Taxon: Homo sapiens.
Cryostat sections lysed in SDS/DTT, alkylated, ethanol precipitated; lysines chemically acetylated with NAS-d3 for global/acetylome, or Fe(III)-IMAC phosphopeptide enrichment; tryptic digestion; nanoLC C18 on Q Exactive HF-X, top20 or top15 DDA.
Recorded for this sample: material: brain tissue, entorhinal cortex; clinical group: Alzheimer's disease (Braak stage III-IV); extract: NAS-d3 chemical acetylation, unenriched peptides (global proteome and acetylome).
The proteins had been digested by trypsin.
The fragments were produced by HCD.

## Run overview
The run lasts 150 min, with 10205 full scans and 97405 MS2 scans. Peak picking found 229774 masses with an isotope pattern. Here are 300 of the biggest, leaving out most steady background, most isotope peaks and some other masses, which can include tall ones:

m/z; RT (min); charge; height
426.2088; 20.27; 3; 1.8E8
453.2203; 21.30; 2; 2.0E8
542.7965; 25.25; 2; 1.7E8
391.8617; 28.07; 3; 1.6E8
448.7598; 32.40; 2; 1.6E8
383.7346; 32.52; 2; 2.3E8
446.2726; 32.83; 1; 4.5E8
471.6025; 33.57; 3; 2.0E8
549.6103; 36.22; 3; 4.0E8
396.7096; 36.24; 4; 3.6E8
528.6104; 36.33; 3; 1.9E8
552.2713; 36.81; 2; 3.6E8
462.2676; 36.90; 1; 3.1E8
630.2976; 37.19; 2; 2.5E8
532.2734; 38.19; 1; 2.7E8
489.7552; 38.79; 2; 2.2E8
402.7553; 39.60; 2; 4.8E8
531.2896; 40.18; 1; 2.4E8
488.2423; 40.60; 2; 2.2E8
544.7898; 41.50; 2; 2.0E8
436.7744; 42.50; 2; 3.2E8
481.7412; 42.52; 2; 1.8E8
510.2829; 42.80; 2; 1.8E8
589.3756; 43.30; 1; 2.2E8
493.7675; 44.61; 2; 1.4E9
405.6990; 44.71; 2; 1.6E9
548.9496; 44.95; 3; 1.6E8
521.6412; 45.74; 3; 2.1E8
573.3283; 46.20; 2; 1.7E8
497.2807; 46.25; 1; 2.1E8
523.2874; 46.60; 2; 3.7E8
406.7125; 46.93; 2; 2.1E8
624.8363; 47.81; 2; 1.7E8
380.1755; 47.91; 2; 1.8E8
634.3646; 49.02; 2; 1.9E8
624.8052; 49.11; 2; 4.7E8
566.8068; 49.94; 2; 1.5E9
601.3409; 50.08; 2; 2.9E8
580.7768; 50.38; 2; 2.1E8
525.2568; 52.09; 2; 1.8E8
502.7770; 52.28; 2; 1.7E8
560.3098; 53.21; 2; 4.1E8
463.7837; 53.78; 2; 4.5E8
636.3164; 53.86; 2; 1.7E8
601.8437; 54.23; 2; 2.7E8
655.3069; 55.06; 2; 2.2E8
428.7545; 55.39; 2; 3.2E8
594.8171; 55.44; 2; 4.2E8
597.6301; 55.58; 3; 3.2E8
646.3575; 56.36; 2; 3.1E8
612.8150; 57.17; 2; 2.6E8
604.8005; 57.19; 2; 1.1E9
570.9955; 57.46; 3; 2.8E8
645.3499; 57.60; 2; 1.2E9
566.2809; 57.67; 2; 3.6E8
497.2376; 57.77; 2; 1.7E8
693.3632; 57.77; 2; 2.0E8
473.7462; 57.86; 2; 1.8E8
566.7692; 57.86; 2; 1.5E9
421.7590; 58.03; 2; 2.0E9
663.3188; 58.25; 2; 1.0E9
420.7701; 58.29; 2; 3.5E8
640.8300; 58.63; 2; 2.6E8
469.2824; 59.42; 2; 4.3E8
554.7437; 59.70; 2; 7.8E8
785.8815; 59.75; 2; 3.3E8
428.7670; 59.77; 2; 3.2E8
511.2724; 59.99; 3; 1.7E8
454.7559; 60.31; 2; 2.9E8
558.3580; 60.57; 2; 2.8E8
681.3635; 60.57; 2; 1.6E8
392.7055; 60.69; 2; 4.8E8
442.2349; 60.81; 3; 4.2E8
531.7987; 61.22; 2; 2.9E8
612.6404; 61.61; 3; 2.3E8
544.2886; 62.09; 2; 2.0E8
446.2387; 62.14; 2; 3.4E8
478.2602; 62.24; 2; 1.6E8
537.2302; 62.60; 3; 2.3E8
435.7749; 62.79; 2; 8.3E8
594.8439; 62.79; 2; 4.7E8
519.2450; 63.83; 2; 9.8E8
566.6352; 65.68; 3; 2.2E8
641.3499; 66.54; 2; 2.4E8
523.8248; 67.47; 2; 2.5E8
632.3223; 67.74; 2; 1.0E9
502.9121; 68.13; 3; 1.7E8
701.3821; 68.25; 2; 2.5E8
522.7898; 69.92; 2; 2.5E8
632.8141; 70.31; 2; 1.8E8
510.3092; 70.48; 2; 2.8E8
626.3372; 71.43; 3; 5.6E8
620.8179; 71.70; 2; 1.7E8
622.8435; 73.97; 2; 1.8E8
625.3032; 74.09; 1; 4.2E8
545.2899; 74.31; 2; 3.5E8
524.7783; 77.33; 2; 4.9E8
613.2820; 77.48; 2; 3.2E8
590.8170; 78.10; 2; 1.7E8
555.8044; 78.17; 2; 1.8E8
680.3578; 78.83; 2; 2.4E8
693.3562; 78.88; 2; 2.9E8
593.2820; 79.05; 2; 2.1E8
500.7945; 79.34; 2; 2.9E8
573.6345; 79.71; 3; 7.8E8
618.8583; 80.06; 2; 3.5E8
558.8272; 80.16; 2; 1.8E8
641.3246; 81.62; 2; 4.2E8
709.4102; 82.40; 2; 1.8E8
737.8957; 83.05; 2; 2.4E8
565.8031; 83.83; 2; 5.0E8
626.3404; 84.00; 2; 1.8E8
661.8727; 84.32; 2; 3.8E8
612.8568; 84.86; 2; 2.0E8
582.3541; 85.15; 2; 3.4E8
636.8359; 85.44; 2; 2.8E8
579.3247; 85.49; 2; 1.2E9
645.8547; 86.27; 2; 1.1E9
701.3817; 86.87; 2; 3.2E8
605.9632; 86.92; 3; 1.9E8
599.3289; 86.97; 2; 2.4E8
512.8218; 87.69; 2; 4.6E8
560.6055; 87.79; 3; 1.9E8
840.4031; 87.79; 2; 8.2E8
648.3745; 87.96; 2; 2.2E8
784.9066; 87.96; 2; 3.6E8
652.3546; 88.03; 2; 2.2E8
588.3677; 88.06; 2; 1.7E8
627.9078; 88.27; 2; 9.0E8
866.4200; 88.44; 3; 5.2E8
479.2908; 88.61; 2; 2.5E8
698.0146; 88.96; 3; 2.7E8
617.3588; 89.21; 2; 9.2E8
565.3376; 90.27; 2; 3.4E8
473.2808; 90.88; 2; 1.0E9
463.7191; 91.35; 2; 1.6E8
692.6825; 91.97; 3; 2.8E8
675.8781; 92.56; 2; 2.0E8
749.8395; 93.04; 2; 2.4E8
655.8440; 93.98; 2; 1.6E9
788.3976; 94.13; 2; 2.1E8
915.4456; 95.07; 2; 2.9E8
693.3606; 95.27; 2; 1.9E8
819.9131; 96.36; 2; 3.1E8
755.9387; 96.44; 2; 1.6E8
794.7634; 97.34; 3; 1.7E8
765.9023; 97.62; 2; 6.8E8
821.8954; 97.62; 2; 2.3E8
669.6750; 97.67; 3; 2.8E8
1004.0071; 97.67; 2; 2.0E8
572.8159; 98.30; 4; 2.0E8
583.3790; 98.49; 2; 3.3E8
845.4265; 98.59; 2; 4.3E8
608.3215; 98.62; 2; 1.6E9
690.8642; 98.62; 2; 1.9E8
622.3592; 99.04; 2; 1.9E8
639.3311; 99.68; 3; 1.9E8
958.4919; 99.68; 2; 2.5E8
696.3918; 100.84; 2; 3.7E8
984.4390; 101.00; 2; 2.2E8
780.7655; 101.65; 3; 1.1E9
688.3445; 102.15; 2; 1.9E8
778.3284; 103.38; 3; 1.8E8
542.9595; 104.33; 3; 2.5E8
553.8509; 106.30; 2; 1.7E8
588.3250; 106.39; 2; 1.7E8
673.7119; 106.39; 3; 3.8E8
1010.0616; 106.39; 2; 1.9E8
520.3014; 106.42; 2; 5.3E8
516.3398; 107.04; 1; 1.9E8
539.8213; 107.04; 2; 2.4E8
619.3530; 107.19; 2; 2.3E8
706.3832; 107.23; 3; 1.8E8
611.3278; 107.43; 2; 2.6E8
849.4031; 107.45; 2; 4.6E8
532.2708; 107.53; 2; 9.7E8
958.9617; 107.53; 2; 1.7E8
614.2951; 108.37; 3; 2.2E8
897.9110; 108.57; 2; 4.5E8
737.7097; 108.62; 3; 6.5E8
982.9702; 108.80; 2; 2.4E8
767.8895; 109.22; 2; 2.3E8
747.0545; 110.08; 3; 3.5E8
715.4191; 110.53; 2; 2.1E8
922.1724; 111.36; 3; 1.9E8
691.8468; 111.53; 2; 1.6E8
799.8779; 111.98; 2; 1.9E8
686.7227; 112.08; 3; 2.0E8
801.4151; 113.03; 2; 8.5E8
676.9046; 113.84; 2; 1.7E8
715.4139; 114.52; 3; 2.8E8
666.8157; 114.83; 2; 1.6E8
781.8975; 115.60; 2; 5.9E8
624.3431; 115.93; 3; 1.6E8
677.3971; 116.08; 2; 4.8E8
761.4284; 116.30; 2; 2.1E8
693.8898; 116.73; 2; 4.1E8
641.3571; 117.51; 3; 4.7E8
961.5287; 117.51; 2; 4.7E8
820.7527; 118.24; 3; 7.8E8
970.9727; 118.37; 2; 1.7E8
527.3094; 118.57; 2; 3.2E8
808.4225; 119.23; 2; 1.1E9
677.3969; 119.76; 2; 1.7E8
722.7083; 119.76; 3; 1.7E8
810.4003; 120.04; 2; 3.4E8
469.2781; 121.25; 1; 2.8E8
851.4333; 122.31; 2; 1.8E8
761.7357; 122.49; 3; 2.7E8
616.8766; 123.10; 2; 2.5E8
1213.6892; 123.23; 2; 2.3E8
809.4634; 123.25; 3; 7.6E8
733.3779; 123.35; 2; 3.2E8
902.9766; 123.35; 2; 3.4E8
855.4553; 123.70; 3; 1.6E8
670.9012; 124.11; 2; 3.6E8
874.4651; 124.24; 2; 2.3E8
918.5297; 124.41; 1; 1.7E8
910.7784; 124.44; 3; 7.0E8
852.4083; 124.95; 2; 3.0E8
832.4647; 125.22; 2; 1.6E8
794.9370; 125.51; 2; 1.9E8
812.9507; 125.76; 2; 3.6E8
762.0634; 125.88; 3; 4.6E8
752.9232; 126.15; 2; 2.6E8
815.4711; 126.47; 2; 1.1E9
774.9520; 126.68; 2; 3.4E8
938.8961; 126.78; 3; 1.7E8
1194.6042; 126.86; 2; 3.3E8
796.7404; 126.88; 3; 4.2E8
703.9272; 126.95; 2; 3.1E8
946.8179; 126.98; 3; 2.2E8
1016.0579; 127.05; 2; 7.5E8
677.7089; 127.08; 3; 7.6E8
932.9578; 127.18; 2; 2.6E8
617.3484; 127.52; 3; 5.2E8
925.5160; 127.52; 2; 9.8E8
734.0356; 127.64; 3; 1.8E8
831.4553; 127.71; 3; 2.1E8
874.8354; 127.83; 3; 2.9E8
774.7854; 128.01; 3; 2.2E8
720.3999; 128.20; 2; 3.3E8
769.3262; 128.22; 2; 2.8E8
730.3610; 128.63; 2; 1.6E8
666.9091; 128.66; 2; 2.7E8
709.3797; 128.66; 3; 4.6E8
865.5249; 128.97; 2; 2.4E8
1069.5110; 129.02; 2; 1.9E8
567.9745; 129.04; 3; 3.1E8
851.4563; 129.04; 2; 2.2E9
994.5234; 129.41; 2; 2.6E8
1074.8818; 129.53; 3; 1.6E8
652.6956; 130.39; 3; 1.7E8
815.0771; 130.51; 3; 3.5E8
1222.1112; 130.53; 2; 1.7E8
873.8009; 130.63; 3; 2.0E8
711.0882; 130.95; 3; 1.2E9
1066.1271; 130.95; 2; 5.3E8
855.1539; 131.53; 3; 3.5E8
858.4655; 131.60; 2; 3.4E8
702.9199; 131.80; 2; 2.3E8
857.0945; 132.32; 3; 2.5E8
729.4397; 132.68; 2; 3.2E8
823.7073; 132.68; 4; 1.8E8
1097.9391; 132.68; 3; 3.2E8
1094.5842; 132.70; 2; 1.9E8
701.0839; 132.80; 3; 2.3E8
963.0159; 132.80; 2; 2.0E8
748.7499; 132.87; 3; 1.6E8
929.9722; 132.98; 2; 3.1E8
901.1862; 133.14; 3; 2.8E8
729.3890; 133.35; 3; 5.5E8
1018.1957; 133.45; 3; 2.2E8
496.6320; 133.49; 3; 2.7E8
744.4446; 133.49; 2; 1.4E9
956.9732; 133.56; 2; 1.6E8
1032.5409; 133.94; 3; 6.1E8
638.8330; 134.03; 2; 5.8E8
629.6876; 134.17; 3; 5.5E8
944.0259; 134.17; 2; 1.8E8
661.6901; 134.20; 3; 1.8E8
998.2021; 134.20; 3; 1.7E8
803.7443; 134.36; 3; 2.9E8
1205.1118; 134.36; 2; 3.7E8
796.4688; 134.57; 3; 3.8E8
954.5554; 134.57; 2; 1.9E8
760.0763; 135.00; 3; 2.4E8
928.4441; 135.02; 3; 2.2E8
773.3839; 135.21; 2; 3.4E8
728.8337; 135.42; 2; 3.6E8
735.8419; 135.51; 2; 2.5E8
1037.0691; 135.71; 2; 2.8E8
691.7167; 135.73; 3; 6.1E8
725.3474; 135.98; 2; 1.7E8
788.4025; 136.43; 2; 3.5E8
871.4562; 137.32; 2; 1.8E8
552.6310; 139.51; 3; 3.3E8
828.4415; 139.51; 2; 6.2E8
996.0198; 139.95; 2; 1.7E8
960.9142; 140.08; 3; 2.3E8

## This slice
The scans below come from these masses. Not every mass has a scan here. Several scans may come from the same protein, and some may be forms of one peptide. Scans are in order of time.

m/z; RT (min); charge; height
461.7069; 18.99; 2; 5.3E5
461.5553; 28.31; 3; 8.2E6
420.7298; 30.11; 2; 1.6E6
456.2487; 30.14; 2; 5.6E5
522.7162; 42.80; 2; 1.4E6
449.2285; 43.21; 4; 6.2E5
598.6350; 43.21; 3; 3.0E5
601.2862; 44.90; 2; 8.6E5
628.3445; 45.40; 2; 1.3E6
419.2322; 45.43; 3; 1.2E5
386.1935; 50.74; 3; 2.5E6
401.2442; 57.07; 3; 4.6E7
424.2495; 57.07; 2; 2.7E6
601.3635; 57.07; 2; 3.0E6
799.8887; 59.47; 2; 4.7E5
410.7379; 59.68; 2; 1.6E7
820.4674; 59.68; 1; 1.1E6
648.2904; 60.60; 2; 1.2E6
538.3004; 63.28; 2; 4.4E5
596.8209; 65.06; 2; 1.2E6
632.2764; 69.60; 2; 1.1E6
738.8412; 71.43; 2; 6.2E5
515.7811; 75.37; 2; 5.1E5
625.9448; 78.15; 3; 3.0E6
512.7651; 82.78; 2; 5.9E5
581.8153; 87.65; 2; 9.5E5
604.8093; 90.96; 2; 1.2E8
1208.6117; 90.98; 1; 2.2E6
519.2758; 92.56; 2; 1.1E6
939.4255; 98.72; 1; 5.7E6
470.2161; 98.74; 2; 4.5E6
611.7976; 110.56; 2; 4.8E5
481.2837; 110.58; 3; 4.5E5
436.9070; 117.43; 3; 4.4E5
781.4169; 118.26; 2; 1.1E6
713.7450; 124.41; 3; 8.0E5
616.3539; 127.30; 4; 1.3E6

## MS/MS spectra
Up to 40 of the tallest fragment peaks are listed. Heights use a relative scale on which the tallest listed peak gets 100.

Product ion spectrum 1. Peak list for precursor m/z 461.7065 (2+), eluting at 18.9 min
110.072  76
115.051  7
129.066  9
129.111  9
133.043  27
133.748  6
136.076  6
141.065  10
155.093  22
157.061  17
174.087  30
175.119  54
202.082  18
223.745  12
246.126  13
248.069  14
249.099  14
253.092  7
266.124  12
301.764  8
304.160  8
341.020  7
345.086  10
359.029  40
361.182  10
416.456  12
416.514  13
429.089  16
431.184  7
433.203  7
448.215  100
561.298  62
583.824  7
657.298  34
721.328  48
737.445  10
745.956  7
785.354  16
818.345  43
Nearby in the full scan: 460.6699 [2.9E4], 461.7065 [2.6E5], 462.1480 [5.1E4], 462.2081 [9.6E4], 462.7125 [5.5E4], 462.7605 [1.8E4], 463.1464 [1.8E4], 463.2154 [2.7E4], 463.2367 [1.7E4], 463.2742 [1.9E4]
Peak labels:
* 175.119 = y1
* 304.160 = y2
* 361.182 = y3
* 448.215 = y4
* 561.298 = y5
* 721.328 = y6
* 202.082 = b2
* 431.184 = y4-17
* 345.086 = b3-17
* 174.087 = a2
* 248.069 = internal-SC(+57.02)
* 133.043 = imm. C(cam)
Proposed peptide: NSC(+57.02)ISGER - 99%
Source protein: Galectin-related protein (LGALSL, Q3ZCW2)

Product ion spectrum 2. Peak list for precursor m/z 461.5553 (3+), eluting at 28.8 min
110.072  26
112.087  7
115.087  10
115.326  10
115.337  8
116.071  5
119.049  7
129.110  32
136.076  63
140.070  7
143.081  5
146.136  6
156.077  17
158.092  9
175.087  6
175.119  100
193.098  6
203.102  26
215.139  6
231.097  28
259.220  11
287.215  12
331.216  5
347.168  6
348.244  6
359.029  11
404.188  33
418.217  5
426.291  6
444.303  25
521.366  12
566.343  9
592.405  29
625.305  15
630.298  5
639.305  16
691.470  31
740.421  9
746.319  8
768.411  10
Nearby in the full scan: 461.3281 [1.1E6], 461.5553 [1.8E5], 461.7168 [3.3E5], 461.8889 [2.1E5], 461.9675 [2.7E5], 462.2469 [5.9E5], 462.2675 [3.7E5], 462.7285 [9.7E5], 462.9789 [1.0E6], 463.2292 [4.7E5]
Peak labels: none made
Proposed peptide: unidentified

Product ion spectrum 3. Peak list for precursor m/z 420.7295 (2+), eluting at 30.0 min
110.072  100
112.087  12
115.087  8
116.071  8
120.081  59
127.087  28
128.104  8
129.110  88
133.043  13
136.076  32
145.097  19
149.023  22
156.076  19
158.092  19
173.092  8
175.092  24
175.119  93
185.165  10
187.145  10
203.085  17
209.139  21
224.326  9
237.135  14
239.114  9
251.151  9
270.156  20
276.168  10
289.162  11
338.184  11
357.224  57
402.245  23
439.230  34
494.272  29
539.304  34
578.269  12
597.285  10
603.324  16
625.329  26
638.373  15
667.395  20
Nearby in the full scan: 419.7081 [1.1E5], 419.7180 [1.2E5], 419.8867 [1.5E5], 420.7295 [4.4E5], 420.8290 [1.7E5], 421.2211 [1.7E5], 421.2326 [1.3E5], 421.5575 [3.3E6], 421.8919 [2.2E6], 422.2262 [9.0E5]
Peak labels:
* 175.119 = y1
* 289.162 = y2
* 402.245 = y3
* 539.304 = y4
* 270.156 = y4^2+
* 638.373 = y5
* 203.085 = b2
* 158.092 = y1-17
* 175.092 = a2
* 110.072 = imm. H
* 112.087 = imm. R-17
Proposed peptide: AMVHINR - 99%
Source protein: Reticulon-3 (RTN3, O95197)

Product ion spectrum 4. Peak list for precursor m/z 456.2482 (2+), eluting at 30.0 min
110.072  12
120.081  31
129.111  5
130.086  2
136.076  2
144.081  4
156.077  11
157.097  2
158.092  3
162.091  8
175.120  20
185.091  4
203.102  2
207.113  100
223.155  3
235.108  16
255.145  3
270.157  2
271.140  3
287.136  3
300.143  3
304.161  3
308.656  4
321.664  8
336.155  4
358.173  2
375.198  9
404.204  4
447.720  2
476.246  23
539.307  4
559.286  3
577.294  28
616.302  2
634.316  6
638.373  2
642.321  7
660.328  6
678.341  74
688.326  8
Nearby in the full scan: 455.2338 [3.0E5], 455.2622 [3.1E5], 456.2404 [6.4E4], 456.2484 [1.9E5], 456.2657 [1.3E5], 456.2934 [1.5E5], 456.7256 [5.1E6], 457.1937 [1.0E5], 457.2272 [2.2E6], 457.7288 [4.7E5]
Compared with scan 3, the neutral mass is about 71.04 Da heavier. The peaks in common include scan 3's y1, y4, y4^2+ and y5.
Peak labels:
* 175.120 = y1
* 539.307 = y4
* 270.157 = y4^2+
* 638.373 = y5
* 158.092 = y1-17
* 110.072 = imm. H
Proposed peptide: AAMVHINR - 60%
Source protein: Reticulon-3 (RTN3, O95197), if the peptide is right

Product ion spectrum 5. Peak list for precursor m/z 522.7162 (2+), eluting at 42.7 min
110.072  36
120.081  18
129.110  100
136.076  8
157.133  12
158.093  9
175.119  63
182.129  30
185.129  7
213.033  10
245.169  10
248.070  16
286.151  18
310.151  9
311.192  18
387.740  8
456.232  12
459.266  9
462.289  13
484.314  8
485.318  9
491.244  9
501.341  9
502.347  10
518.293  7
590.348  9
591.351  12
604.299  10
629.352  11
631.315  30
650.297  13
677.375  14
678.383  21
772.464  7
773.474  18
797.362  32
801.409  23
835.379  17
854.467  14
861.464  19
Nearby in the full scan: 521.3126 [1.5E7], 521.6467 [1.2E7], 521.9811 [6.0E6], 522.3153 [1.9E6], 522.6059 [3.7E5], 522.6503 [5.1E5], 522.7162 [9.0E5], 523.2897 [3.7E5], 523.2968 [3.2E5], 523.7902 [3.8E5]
Peak labels:
* 175.119 = y1
* 650.297 = y5
* 797.362 = y6
* 248.070 = b2
* 158.093 = y1-17
* 120.081 = imm. F
Proposed peptide: SC(+57.02)FQTMDR - 60%
Source protein: Protein kinase C beta type (PRKCB, P05771), if the peptide is right

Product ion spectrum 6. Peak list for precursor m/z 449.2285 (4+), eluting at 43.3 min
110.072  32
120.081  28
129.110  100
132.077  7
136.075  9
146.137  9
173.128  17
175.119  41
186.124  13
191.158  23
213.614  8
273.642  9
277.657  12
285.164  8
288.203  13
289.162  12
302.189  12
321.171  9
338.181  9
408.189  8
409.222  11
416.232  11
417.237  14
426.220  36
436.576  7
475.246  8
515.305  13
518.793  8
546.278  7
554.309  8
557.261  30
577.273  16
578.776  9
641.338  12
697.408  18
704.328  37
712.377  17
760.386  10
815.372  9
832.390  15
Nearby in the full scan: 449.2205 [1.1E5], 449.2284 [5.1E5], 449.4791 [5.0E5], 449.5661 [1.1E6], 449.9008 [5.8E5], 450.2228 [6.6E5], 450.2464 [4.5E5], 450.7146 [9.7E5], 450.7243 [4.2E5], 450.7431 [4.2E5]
Peak labels:
* 175.119 = y1
* 288.203 = y2
* 417.237 = y3
* 554.309 = y4
* 277.657 = y4^2+
* 641.338 = y5
* 321.171 = y5^2+
* 712.377 = y6
* 436.576 = y11^3+
* 577.273 = b10^2+
* 409.222 = internal-IASH
* 110.072 = imm. H
Proposed peptide: NQEDQRPTIASHELR - 99%
Source protein: Regulator of G-protein signaling 20 (RGS20, O76081)

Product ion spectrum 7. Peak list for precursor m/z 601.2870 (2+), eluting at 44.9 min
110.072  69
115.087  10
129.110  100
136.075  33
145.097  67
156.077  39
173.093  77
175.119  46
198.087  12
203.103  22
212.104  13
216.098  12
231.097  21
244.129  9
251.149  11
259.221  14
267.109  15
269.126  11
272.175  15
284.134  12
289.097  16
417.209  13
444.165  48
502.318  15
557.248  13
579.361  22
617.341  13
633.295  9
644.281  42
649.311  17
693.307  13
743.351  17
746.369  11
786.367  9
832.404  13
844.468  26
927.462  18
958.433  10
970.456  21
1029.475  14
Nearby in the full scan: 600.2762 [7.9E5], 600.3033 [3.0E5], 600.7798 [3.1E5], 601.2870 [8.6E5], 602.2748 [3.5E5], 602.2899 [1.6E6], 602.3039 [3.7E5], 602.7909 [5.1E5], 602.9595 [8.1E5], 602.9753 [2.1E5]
Peak labels:
* 156.077 = y1
* 284.134 = y2
* 444.165 = y3
* 557.248 = y4
* 644.281 = y5
* 743.351 = y6
* 958.433 = y9
* 1029.475 = y10
* 173.093 = b2
* 244.129 = b3
* 267.109 = y2-17
* 145.097 = a2
* 198.087 = internal-AGS-18
* 216.098 = internal-AGS
* 289.097 = internal-C(+57.02)Q
* 110.072 = imm. H
Proposed peptide: TAAGSAVSIC(+57.02)QH - 99%
Source protein: Huntingtin (HTT, P42858)

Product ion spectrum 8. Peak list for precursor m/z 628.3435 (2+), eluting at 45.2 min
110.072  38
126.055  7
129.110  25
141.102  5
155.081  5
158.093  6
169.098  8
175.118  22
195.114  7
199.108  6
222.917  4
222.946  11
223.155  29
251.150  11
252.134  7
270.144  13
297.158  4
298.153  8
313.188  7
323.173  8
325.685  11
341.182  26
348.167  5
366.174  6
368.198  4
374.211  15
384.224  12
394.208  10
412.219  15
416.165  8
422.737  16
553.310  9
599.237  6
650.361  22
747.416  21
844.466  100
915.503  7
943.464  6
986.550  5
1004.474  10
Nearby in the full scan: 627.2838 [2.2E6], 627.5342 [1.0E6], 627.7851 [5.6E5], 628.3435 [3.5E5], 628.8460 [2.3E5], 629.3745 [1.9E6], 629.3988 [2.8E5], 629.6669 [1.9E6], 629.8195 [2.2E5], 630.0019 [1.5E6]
Peak labels:
* 175.118 = y1
* 553.310 = y5
* 650.361 = y6
* 325.685 = y6^2+
* 747.416 = y7
* 374.211 = y7^2+
* 844.466 = y8
* 422.737 = y8^2+
* 915.503 = y9
* 986.550 = y10
* 169.098 = b2
* 270.144 = b3
* 341.182 = b4
* 412.219 = b5
* 158.093 = y1-17
* 252.134 = b3-18
* 323.173 = b4-18
* 394.208 = b5-18
* 141.102 = a2
* 313.188 = a4
* 384.224 = a5
* 195.114 = internal-PP
* 199.108 = internal-PT
Proposed peptide: APTAAPPPPPPSR - 99%
Source protein: Actin nucleation-promoting factor WASL (WASL, O00401)

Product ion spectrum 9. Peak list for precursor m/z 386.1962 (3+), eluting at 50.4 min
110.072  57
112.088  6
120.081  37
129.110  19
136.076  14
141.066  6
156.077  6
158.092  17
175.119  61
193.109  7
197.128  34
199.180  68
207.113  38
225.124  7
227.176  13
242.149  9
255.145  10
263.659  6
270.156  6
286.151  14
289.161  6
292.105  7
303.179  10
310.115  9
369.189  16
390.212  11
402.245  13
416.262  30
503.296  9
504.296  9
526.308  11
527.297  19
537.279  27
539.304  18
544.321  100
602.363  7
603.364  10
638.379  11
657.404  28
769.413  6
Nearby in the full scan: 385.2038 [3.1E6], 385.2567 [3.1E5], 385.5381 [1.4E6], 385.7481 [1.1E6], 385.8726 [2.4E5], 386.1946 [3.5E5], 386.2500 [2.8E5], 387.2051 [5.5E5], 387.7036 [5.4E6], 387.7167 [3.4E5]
Relative to scan 3, the neutral mass is about 316.12 Da heavier. The peaks in common include that scan's y1, y2, y3, y4, y4^2+ and y5.
Peak labels:
* 175.119 = y1
* 289.161 = y2
* 402.245 = y3
* 539.304 = y4
* 270.156 = y4^2+
* 638.379 = y5
* 769.413 = y6
* 158.092 = y1-17
* 110.072 = imm. H
* 112.088 = imm. R-17
Proposed peptide: MNAAMVHINR - 99%
Source protein: Reticulon-3 (RTN3, O95197)

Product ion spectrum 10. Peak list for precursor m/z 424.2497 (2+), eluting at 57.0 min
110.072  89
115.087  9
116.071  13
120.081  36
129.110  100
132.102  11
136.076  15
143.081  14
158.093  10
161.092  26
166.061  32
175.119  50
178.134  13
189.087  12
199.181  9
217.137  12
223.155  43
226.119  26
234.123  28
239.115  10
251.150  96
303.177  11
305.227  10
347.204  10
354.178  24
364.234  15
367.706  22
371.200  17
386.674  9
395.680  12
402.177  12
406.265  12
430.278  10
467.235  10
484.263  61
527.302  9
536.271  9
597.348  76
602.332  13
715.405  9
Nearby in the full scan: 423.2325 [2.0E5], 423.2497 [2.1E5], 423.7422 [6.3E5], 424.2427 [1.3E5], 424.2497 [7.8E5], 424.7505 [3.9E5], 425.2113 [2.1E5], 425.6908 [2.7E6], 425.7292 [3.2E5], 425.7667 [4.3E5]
Peak labels:
* 175.119 = y1
* 347.204 = y3
* 484.263 = y4
* 597.348 = y5
* 367.706 = y6^2+
* 251.150 = b2
* 364.234 = b3
* 158.093 = y1-17
* 467.235 = y4-17
* 234.123 = y4-17^2+
* 223.155 = a2
* 239.115 = internal-HT
* 110.072 = imm. H
Proposed peptide: LHIHTAR - 99%
Source protein: Vesicle-fusing ATPase (NSF, P46459)

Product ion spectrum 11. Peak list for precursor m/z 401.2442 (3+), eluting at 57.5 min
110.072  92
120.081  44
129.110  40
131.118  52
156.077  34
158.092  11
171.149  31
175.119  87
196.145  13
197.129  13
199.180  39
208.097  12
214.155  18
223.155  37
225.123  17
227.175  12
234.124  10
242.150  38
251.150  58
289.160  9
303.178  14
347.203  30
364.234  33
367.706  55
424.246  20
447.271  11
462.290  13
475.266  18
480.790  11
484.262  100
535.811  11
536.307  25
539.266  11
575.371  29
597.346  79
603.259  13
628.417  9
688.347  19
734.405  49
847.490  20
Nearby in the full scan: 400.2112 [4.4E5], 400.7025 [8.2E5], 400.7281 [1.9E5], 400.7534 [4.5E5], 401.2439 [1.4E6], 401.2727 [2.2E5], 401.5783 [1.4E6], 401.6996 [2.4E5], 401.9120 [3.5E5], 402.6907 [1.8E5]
Against scan 10, the neutral mass is about 354.23 Da heavier. The two peak together, so the shorter may have broken off the longer in the ion source. The peaks in common include scan 10's y1, y3, y4, y5 and y6^2+.
Peak labels:
* 175.119 = y1
* 347.203 = y3
* 484.262 = y4
* 597.346 = y5
* 734.405 = y6
* 367.706 = y6^2+
* 847.490 = y7
* 424.246 = y7^2+
* 480.790 = y8^2+
* 242.150 = b2
* 158.092 = y1-17
* 234.124 = y4-17^2+
* 535.811 = y9-18^2+
* 536.307 = y9-17^2+
* 225.123 = b2-17
* 214.155 = a2
* 199.180 = internal-IL-28
* 223.155 = internal-LH-28
* 227.175 = internal-IL
* 251.150 = internal-LH
* 364.234 = internal-ILH
* 110.072 = imm. H
Proposed peptide: LQILHIHTAR - 99%
Source protein: Vesicle-fusing ATPase (NSF, P46459)

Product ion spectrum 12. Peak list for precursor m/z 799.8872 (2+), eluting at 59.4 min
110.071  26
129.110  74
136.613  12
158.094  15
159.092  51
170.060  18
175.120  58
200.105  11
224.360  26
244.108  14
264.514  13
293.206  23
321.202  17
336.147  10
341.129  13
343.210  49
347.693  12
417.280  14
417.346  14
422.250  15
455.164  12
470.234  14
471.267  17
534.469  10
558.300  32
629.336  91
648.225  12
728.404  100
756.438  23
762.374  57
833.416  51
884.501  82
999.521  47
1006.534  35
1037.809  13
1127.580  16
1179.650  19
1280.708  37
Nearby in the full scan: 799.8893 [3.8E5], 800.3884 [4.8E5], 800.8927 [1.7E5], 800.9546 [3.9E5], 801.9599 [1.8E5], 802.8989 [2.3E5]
Peak labels:
* 175.120 = y1
* 343.210 = y3
* 471.267 = y4
* 558.300 = y5
* 629.336 = y6
* 728.404 = y7
* 884.501 = y9
* 999.521 = y10
* 1127.580 = y11
* 244.108 = b2
* 158.094 = y1-17
* 341.129 = b3-17
* 455.164 = b4-17
* 159.092 = imm. W
Proposed peptide: WGNNQDGVVASQPAR - 99%
Source protein: Synaptosomal-associated protein 25 (SNAP25, P60880)

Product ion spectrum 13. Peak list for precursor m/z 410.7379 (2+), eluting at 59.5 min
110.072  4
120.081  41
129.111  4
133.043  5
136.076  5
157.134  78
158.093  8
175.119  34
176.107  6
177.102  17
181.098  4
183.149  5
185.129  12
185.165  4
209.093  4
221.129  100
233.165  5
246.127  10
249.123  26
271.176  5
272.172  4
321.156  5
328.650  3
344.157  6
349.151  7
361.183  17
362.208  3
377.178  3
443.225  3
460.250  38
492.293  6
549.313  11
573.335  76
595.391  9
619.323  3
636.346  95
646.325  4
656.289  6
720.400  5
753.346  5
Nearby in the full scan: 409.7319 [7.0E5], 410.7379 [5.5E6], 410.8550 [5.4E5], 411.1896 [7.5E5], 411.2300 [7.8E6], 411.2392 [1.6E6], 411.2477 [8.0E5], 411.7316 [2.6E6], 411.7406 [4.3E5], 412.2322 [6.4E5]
Peak labels:
* 175.119 = y1
* 492.293 = y4
* 549.313 = y5
* 636.346 = y6
* 185.129 = b2
* 158.093 = y1-17
* 271.176 = y2-17
* 619.323 = y6-17
* 157.134 = a2
* 349.151 = internal-SGGF
* 120.081 = imm. F
Proposed peptide: AISGGFIR - 98%
Source protein: Synaptosomal-associated protein 25 (SNAP25, P60880)

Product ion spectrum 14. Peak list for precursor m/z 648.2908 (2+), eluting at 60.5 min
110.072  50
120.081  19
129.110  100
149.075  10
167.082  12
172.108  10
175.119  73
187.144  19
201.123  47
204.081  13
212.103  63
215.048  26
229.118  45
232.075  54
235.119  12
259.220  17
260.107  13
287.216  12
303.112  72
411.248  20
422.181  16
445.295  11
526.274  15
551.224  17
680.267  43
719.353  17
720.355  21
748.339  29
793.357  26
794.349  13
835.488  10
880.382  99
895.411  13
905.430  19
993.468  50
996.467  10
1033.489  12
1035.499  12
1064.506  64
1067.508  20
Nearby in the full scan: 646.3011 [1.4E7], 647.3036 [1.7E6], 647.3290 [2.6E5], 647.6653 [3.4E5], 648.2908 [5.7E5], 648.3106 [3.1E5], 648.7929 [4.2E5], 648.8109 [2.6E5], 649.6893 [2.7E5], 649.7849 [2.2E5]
Peak labels:
* 175.119 = y1
* 422.181 = y3
* 551.224 = y4
* 680.267 = y5
* 793.357 = y6
* 880.382 = y7
* 993.468 = y8
* 1064.506 = y9
* 232.075 = b2
* 303.112 = b3
* 204.081 = a2
* 201.123 = internal-LS
Proposed peptide: AC(+57.02)ALSIEESC(+57.02)R - 99%
Source protein: Succinate dehydrogenase [ubiquinone] flavoprotein subunit, mitochondrial (SDHA, P31040)

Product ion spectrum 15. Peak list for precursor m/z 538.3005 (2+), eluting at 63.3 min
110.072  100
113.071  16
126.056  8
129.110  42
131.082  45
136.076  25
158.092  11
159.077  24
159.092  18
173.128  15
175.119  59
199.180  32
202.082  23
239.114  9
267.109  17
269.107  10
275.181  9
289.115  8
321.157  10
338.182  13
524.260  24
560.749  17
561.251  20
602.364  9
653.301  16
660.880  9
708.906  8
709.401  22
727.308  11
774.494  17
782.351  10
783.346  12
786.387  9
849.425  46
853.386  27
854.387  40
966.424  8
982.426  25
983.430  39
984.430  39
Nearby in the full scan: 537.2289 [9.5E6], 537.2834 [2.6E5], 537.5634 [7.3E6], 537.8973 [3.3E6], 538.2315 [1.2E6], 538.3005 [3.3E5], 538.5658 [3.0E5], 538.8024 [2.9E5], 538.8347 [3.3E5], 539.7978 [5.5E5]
Peak labels:
* 175.119 = y1
* 602.364 = y5
* 849.425 = y7
* 158.092 = y1-17
* 199.180 = a2
Proposed peptide: LISC(+57.02)TVINR - 65%
Source protein: Huntingtin (HTT, P42858), if the peptide is right

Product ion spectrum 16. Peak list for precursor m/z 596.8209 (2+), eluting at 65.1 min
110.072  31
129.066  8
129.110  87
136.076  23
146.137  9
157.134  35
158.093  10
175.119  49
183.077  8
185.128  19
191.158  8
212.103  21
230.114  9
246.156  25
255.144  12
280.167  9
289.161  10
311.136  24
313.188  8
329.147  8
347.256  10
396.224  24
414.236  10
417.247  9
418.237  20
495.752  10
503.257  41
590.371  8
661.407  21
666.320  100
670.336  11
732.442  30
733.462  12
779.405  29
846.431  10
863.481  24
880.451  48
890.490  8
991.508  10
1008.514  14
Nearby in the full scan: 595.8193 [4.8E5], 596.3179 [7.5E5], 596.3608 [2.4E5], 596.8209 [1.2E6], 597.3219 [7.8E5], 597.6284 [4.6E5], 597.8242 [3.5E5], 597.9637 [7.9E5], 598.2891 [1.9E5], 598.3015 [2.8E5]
Peak labels:
* 175.119 = y1
* 246.156 = y2
* 503.257 = y5
* 666.320 = y6
* 779.405 = y7
* 880.451 = y8
* 1008.514 = y9
* 185.128 = b2
* 313.188 = b3
* 414.236 = b4
* 158.093 = y1-17
* 495.752 = y9-18^2+
* 396.224 = b4-18
* 157.134 = a2
* 129.066 = internal-GA
* 212.103 = internal-QT-18
* 230.114 = internal-QT
* 329.147 = internal-GAEA
* 136.076 = imm. Y
Proposed peptide: ALQTIYGAEAR - 99%
Source protein: Succinate dehydrogenase [ubiquinone] flavoprotein subunit, mitochondrial (SDHA, P31040)

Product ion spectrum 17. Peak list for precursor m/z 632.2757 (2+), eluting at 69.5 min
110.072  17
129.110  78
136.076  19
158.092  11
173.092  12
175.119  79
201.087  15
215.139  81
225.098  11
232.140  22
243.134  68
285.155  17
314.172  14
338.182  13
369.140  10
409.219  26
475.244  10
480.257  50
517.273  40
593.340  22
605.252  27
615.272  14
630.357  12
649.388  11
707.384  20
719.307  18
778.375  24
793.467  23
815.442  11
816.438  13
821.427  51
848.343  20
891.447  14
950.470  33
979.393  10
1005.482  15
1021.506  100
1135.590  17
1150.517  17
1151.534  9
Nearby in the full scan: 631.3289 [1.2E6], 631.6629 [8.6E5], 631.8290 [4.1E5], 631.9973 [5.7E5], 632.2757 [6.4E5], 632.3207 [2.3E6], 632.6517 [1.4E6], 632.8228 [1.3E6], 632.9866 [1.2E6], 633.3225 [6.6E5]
Peak labels:
* 175.119 = y1
* 475.244 = y3
* 719.307 = y5
* 848.343 = y6
* 979.393 = y7
* 285.155 = b3
* 158.092 = y1-17
Proposed peptide: LGNMEEDNWR - 99%
Source protein: Succinate dehydrogenase [ubiquinone] flavoprotein subunit, mitochondrial (SDHA, P31040)

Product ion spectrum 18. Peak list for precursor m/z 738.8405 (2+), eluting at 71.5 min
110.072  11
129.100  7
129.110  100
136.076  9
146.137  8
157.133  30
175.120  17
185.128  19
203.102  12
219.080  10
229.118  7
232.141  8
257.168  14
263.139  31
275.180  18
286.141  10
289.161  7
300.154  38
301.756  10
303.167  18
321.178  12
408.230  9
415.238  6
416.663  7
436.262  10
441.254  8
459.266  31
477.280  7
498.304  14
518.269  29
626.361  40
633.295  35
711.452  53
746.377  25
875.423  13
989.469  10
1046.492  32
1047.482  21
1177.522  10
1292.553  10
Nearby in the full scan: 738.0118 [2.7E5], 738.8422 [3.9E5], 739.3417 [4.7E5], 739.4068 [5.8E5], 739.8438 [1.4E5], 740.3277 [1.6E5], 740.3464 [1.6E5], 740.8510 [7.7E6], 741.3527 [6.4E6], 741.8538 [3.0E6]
Peak labels:
* 175.120 = y1
* 289.161 = y2
* 518.269 = y4
* 633.295 = y5
* 746.377 = y6
* 875.423 = y7
* 989.469 = y8
* 1046.492 = y9
* 1177.522 = y10
* 1292.553 = y11
* 185.128 = b2
* 300.154 = b3
* 157.133 = a2
Proposed peptide: ALDMGNEIDTQNR - 99%
Source protein: Synaptosomal-associated protein 25 (SNAP25, P60880)

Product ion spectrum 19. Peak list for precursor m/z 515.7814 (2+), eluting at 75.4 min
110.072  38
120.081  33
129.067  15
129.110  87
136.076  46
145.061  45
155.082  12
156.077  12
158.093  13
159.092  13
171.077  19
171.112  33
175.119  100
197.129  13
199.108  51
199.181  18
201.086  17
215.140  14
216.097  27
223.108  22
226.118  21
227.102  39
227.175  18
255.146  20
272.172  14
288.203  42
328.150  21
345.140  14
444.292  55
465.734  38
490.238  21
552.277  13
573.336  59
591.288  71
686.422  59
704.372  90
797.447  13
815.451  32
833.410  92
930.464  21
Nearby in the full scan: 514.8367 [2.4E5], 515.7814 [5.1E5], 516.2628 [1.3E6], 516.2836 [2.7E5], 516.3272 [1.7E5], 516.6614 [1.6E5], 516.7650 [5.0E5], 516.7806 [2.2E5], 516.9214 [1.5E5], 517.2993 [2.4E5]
Peak labels:
* 175.119 = y1
* 444.292 = y4
* 573.336 = y5
* 686.422 = y6
* 145.061 = b2
* 216.097 = b3
* 345.140 = b4
* 158.093 = y1-17
* 797.447 = y7-18
Proposed peptide: SGAELEGLVR - 99%
Source protein: Vesicle-fusing ATPase (NSF, P46459)

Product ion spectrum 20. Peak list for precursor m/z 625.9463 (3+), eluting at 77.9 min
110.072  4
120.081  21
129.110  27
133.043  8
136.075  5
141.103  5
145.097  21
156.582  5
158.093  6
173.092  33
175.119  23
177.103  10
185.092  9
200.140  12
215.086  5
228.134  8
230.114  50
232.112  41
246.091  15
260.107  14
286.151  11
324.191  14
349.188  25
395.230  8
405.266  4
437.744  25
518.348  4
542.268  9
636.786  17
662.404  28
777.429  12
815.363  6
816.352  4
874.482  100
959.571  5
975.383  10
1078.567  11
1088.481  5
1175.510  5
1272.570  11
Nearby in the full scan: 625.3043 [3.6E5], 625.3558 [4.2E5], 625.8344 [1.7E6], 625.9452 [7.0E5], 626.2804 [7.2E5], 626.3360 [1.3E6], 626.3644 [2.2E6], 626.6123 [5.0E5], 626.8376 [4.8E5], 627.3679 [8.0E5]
Peak labels:
* 175.119 = y1
* 542.268 = y4
* 815.363 = y7
* 1088.481 = y9
* 1175.510 = y10
* 1272.570 = y11
* 636.786 = y11^2+
* 260.107 = b2
* 158.093 = y1-17
* 286.151 = y2-18
* 133.043 = a1
* 232.112 = a2
* 110.072 = imm. H
Proposed peptide: C(+57.02)VMNVPSLC(+57.02)GTDHTER - 99%
Source protein: Protein kinase C beta type (PRKCB, P05771)

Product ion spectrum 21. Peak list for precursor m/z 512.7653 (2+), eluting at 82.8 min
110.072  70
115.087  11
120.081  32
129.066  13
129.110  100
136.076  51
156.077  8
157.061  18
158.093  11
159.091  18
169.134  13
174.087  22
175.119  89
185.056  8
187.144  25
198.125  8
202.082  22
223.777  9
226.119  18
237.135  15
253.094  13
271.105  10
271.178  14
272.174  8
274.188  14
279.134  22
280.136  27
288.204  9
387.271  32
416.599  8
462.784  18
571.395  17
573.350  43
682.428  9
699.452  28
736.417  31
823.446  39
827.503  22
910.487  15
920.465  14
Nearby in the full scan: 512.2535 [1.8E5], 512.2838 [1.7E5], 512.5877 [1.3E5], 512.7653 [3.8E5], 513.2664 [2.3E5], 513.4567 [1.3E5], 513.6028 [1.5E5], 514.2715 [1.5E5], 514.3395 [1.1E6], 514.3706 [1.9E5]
Peak labels:
* 175.119 = y1
* 274.188 = y2
* 387.271 = y3
* 573.350 = y4
* 736.417 = y5
* 823.446 = y6
* 910.487 = y7
* 202.082 = b2
* 158.093 = y1-17
* 185.056 = b2-17
* 271.105 = b3-18
* 174.087 = a2
* 136.076 = imm. Y
* 159.091 = imm. W
Proposed peptide: NSSYWLVR - 99%
Source protein: Huntingtin (HTT, P42858)

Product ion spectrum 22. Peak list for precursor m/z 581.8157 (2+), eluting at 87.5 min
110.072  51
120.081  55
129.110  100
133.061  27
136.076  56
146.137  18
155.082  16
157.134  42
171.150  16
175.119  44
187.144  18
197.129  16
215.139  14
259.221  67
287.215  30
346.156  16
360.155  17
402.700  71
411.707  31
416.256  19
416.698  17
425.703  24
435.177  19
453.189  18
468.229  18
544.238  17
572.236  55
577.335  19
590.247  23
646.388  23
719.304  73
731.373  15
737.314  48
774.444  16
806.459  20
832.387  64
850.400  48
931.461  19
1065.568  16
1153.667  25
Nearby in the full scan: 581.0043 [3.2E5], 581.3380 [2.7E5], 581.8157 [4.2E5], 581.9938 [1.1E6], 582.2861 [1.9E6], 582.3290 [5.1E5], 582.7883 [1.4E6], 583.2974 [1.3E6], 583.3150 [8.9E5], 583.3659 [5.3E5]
Peak labels:
* 175.119 = y1
* 646.388 = y6
* 774.444 = y7
* 1065.568 = y10
* 155.082 = b2
* 120.081 = imm. F
Proposed peptide: PGSFQGLTSLR - 85%
Source protein: Leucine-rich repeat-containing protein 4B (LRRC4B, Q9NT99)

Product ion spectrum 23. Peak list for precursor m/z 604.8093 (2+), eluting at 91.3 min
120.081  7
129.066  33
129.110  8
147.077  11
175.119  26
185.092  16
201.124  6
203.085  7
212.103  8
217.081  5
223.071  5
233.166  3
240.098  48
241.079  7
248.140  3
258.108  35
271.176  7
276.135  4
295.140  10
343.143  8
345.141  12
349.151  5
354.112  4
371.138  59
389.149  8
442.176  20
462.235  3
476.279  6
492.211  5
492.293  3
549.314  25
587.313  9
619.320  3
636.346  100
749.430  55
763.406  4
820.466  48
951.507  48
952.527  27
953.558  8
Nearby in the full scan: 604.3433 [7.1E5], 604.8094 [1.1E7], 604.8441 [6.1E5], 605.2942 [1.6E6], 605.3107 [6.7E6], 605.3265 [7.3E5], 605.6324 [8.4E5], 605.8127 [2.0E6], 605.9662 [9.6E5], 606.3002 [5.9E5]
Compared with scan 13, this peptide measures about 388.14 Da heavier. Recurring here: scan 13's y1, y4, y5 and y6.
Peak labels:
* 175.119 = y1
* 492.293 = y4
* 549.314 = y5
* 636.346 = y6
* 749.430 = y7
* 820.466 = y8
* 951.507 = y9
* 258.108 = b2
* 389.149 = b3
* 271.176 = y2-17
* 619.320 = y6-17
* 240.098 = b2-18
* 241.079 = b2-17
* 371.138 = b3-18
* 442.176 = b4-18
* 201.124 = internal-IS
* 203.085 = internal-MA
* 349.151 = internal-SGGF
* 120.081 = imm. F
Proposed peptide: EQMAISGGFIR - 99%
Source protein: Synaptosomal-associated protein 25 (SNAP25, P60880)

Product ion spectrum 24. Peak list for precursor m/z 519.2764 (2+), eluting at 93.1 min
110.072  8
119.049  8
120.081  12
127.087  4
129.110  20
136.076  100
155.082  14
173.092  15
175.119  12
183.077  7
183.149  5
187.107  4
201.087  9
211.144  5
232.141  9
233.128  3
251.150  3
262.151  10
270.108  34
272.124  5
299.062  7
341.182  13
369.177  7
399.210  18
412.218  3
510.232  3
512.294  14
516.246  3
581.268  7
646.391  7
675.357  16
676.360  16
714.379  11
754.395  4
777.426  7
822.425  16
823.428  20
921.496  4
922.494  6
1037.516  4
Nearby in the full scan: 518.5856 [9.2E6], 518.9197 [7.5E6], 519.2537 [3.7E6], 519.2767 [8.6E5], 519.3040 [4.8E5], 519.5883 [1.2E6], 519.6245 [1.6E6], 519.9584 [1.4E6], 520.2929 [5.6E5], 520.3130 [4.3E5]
Peak labels:
* 175.119 = y1
* 262.151 = y2
* 646.391 = y6
* 777.426 = y7
* 233.128 = a2
* 136.076 = imm. Y
Proposed peptide: YPMSALLSR - 99%
Source protein: Reticulon-3 (RTN3, O95197)

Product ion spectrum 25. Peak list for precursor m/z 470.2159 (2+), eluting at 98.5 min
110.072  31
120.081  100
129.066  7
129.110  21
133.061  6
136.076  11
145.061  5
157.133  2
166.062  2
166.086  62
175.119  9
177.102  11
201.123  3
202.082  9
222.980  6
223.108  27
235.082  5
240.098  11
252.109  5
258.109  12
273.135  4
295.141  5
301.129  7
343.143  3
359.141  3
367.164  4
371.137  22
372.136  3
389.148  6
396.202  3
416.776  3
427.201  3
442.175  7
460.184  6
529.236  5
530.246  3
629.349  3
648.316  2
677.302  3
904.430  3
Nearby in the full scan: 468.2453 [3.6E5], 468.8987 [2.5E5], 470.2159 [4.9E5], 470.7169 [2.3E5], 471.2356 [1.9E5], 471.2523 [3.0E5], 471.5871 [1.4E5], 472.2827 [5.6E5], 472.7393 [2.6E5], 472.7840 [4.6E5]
Against scan 23, the neutral mass is about 269.19 Da lighter. The peaks in common include that scan's b2 and b3. Moved by the same mass: that scan's y4 to 223.108 (y2 here), y6 to 367.164 (y4 here).
Peak labels:
* 166.086 = y1
* 223.108 = y2
* 367.164 = y4
* 258.109 = b2
* 389.148 = b3
* 460.184 = b4
* 240.098 = b2-18
* 371.137 = b3-18
* 442.175 = b4-18
* 145.061 = internal-SG
* 201.123 = internal-IS
* 202.082 = internal-SGG
* 120.081 = imm. F
Proposed peptide: EQMAISGGF - 99%
Source protein: Synaptosomal-associated protein 25 (SNAP25, P60880)

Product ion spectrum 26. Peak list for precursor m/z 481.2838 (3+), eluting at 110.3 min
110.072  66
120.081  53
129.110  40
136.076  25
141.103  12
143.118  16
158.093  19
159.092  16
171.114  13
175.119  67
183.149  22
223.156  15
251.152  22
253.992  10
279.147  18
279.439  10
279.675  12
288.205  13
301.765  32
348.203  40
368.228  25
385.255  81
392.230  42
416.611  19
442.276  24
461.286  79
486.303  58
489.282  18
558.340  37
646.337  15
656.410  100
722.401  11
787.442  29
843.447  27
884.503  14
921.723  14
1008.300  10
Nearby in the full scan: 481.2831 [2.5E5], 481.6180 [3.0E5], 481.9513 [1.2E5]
Peak labels:
* 175.119 = y1
* 288.205 = y2
* 385.255 = y3
* 486.303 = y4
* 656.410 = y6
* 787.442 = y7
* 884.503 = y8
* 348.203 = b3
* 461.286 = b4
* 558.340 = b5
* 279.675 = b5^2+
* 843.447 = b8
* 158.093 = y1-17
* 368.228 = y3-17
* 183.149 = a2
* 143.118 = internal-GL-28
* 171.114 = internal-GL
* 223.156 = internal-IH-28
* 251.152 = internal-IH
* 110.072 = imm. H
Proposed peptide: PIHLPPMGLTPLR - 99%
Source protein: LYR motif-containing protein 1 (LYRM1, O43325)

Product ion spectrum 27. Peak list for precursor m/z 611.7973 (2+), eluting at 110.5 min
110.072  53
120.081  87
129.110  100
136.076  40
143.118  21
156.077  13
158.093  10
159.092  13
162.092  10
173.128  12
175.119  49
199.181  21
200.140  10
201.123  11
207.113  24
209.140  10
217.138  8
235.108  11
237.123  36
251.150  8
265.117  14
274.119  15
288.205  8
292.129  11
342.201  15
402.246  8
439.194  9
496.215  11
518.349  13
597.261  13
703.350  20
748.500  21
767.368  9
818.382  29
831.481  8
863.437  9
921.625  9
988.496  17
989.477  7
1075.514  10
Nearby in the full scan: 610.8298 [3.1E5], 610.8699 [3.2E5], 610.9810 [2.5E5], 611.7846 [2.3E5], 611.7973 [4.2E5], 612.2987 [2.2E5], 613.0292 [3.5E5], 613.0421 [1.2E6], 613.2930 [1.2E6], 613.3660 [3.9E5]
Peak labels:
* 175.119 = y1
* 288.205 = y2
* 402.246 = y3
* 703.350 = y5
* 818.382 = y6
* 988.496 = y8
* 1075.514 = y9
* 235.108 = b2
* 292.129 = b3
* 158.093 = y1-17
* 274.119 = b3-18
* 207.113 = a2
* 120.081 = imm. F
* 159.092 = imm. W
Proposed peptide: FSGIDWDNIR - 99%
Source protein: Serine/threonine-protein kinase MRCK alpha (CDC42BPA, Q5VT25)

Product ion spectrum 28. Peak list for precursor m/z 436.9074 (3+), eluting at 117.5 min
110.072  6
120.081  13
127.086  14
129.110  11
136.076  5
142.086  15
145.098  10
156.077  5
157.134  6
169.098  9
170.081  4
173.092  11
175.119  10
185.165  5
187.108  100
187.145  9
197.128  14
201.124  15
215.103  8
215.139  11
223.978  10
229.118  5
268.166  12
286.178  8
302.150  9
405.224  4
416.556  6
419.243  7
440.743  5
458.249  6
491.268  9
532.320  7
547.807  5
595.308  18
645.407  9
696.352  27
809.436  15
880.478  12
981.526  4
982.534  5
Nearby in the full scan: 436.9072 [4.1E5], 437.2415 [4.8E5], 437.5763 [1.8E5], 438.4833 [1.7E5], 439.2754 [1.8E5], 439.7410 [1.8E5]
Peak labels:
* 302.150 = y2
* 458.249 = y3
* 595.308 = y4
* 696.352 = y5
* 809.436 = y6
* 405.224 = y6^2+
* 880.478 = y7
* 440.743 = y7^2+
* 981.526 = y8
* 491.268 = y8^2+
* 547.807 = y9^2+
* 215.103 = b2
* 187.108 = a2
* 145.098 = internal-TA-28
* 173.092 = internal-TA
* 187.145 = internal-IT-28
* 197.128 = internal-IT-18
* 215.139 = internal-IT
* 268.166 = internal-ITA-18
* 286.178 = internal-ITA
* 110.072 = imm. H
* 982.534 = y8 13C
Proposed peptide: DVITALTHRPW - 99%
Source protein: Glycerophosphodiester phosphodiesterase 1 (GDE1, Q9NZC3)

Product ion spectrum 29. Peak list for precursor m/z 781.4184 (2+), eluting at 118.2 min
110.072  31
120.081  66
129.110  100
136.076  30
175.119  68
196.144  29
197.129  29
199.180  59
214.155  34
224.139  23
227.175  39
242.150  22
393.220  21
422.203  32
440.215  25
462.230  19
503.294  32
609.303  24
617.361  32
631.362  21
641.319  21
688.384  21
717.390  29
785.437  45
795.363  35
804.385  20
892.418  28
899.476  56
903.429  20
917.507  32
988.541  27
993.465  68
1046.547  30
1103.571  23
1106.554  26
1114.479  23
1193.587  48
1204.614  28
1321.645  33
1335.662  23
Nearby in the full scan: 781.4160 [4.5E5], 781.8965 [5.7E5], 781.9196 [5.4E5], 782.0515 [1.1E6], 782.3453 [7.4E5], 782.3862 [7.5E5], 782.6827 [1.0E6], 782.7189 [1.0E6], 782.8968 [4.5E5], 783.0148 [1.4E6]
Peak labels:
* 175.119 = y1
* 503.294 = y4
* 717.390 = y6
* 917.507 = y8
* 988.541 = y9
* 1103.571 = y10
* 1204.614 = y11
* 1335.662 = y12
* 227.175 = b2
* 199.180 = a2
Proposed peptide: LIMTDASLVDLNTR - 99%
Source protein: Mitochondrial amidoxime reducing component 2 (MTARC2, Q969Z3)

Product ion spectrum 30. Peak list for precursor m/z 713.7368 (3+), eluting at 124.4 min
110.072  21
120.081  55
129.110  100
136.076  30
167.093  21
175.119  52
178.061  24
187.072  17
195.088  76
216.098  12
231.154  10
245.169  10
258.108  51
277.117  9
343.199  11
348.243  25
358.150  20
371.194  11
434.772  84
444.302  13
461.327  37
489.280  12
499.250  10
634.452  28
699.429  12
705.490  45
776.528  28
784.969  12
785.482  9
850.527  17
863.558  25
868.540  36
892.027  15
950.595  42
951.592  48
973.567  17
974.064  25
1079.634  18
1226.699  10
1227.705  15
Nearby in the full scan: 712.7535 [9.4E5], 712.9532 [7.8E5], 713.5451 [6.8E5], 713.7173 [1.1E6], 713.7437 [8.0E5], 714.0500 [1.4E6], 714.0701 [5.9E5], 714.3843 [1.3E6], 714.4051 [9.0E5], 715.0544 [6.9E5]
Peak labels: none made
Proposed peptide: not identified

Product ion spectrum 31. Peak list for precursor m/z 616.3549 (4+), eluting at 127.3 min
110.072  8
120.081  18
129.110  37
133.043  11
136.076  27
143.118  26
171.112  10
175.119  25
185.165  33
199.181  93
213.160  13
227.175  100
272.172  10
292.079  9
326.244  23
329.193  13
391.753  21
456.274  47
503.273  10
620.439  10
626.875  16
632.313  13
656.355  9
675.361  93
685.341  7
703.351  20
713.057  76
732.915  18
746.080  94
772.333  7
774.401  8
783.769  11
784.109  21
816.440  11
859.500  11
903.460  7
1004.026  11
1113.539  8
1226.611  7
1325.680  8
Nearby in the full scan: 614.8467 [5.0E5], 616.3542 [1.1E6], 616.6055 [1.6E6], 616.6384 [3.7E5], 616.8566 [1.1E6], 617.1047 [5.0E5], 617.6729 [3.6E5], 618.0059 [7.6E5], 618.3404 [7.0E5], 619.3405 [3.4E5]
Peak labels:
* 175.119 = y1
* 329.193 = y3
* 391.753 = y7^2+
* 456.274 = y8^2+
* 626.875 = y11^2+
* 732.915 = y13^2+
* 656.355 = y17^3+
* 675.361 = y18^3+
* 713.057 = y19^3+
* 746.080 = y20^3+
* 783.769 = y21^3+
* 227.175 = b2
* 326.244 = b3
* 1004.026 = y18-17^2+
* 199.181 = a2
* 143.118 = internal-IG-28
* 171.112 = internal-IG
* 185.165 = internal-LV-28
* 213.160 = internal-LV
* 784.109 = y21^3+ 13C
Proposed peptide: ILVIGMTNRPDLIDEALLRPGR - 99%
Source protein: Vesicle-fusing ATPase (NSF, P46459)

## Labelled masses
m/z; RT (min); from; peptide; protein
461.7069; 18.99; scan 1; NSC(+57.02)ISGER; LGALSL
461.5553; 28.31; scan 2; unknown; -
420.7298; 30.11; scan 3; AMVHINR; RTN3
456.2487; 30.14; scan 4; AAMVHINR (uncertain); RTN3, if the peptide is right
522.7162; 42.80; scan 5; SC(+57.02)FQTMDR (uncertain); PRKCB, if the peptide is right
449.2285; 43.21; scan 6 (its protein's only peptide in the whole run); NQEDQRPTIASHELR; RGS20 (rests on one peptide)
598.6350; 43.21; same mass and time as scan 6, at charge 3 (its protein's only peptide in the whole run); NQEDQRPTIASHELR; RGS20 (rests on one peptide)
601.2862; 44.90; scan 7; TAAGSAVSIC(+57.02)QH; HTT
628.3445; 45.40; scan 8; APTAAPPPPPPSR; WASL
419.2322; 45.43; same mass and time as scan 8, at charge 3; APTAAPPPPPPSR; WASL
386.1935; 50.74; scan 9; MNAAMVHINR; RTN3
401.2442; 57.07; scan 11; LQILHIHTAR; NSF
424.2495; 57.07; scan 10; LHIHTAR; NSF
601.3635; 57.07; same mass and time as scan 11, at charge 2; LQILHIHTAR; NSF
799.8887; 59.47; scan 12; WGNNQDGVVASQPAR; SNAP25
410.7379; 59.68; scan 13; AISGGFIR; SNAP25
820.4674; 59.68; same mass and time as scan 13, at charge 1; AISGGFIR; SNAP25
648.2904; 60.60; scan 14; AC(+57.02)ALSIEESC(+57.02)R; SDHA
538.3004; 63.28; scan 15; LISC(+57.02)TVINR (uncertain); HTT, if the peptide is right
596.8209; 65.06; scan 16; ALQTIYGAEAR; SDHA
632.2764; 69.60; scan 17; LGNMEEDNWR; SDHA
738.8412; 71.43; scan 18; ALDMGNEIDTQNR; SNAP25
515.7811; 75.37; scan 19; SGAELEGLVR; NSF
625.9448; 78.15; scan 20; C(+57.02)VMNVPSLC(+57.02)GTDHTER; PRKCB
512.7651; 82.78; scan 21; NSSYWLVR; HTT
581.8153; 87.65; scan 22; PGSFQGLTSLR; LRRC4B
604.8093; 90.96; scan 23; EQMAISGGFIR; SNAP25
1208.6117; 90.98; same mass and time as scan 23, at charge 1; EQMAISGGFIR; SNAP25
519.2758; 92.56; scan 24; YPMSALLSR; RTN3
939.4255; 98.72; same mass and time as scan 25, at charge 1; EQMAISGGF; SNAP25
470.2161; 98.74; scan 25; EQMAISGGF; SNAP25
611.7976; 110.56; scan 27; FSGIDWDNIR; CDC42BPA
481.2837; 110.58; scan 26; PIHLPPMGLTPLR; LYRM1
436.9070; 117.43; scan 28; DVITALTHRPW; GDE1
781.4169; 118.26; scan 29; LIMTDASLVDLNTR; MTARC2
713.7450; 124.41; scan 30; unknown; -
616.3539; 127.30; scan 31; ILVIGMTNRPDLIDEALLRPGR; NSF

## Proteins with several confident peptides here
- Scans 3, 9 and 24: 3 peptides of Reticulon-3 (RTN3, O95197). These scans cover residues 305-313 and 931-940 of its 1032 residues. Scan 4 may belong here too.
- Scans 7 and 21: 2 peptides of Huntingtin (HTT, P42858). These scans cover residues 269-280 and 858-865 of its 3142 residues. Scan 15 may belong here too.
- Scans 10, 11, 19 and 31: 4 peptides of Vesicle-fusing ATPase (NSF, P46459). These scans cover residues 367-388, 404-413 and 437-446 of its 744 residues.
- Scans 12, 13, 18, 23 and 25: 5 peptides of Synaptosomal-associated protein 25 (SNAP25, P60880). These scans cover residues 105-119, 125-135 and 164-176 of its 206 residues.
- Scans 14, 16 and 17: 3 peptides of Succinate dehydrogenase [ubiquinone] flavoprotein subunit, mitochondrial (SDHA, P31040). These scans cover residues 111-120, 466-476 and 575-585 of its 664 residues.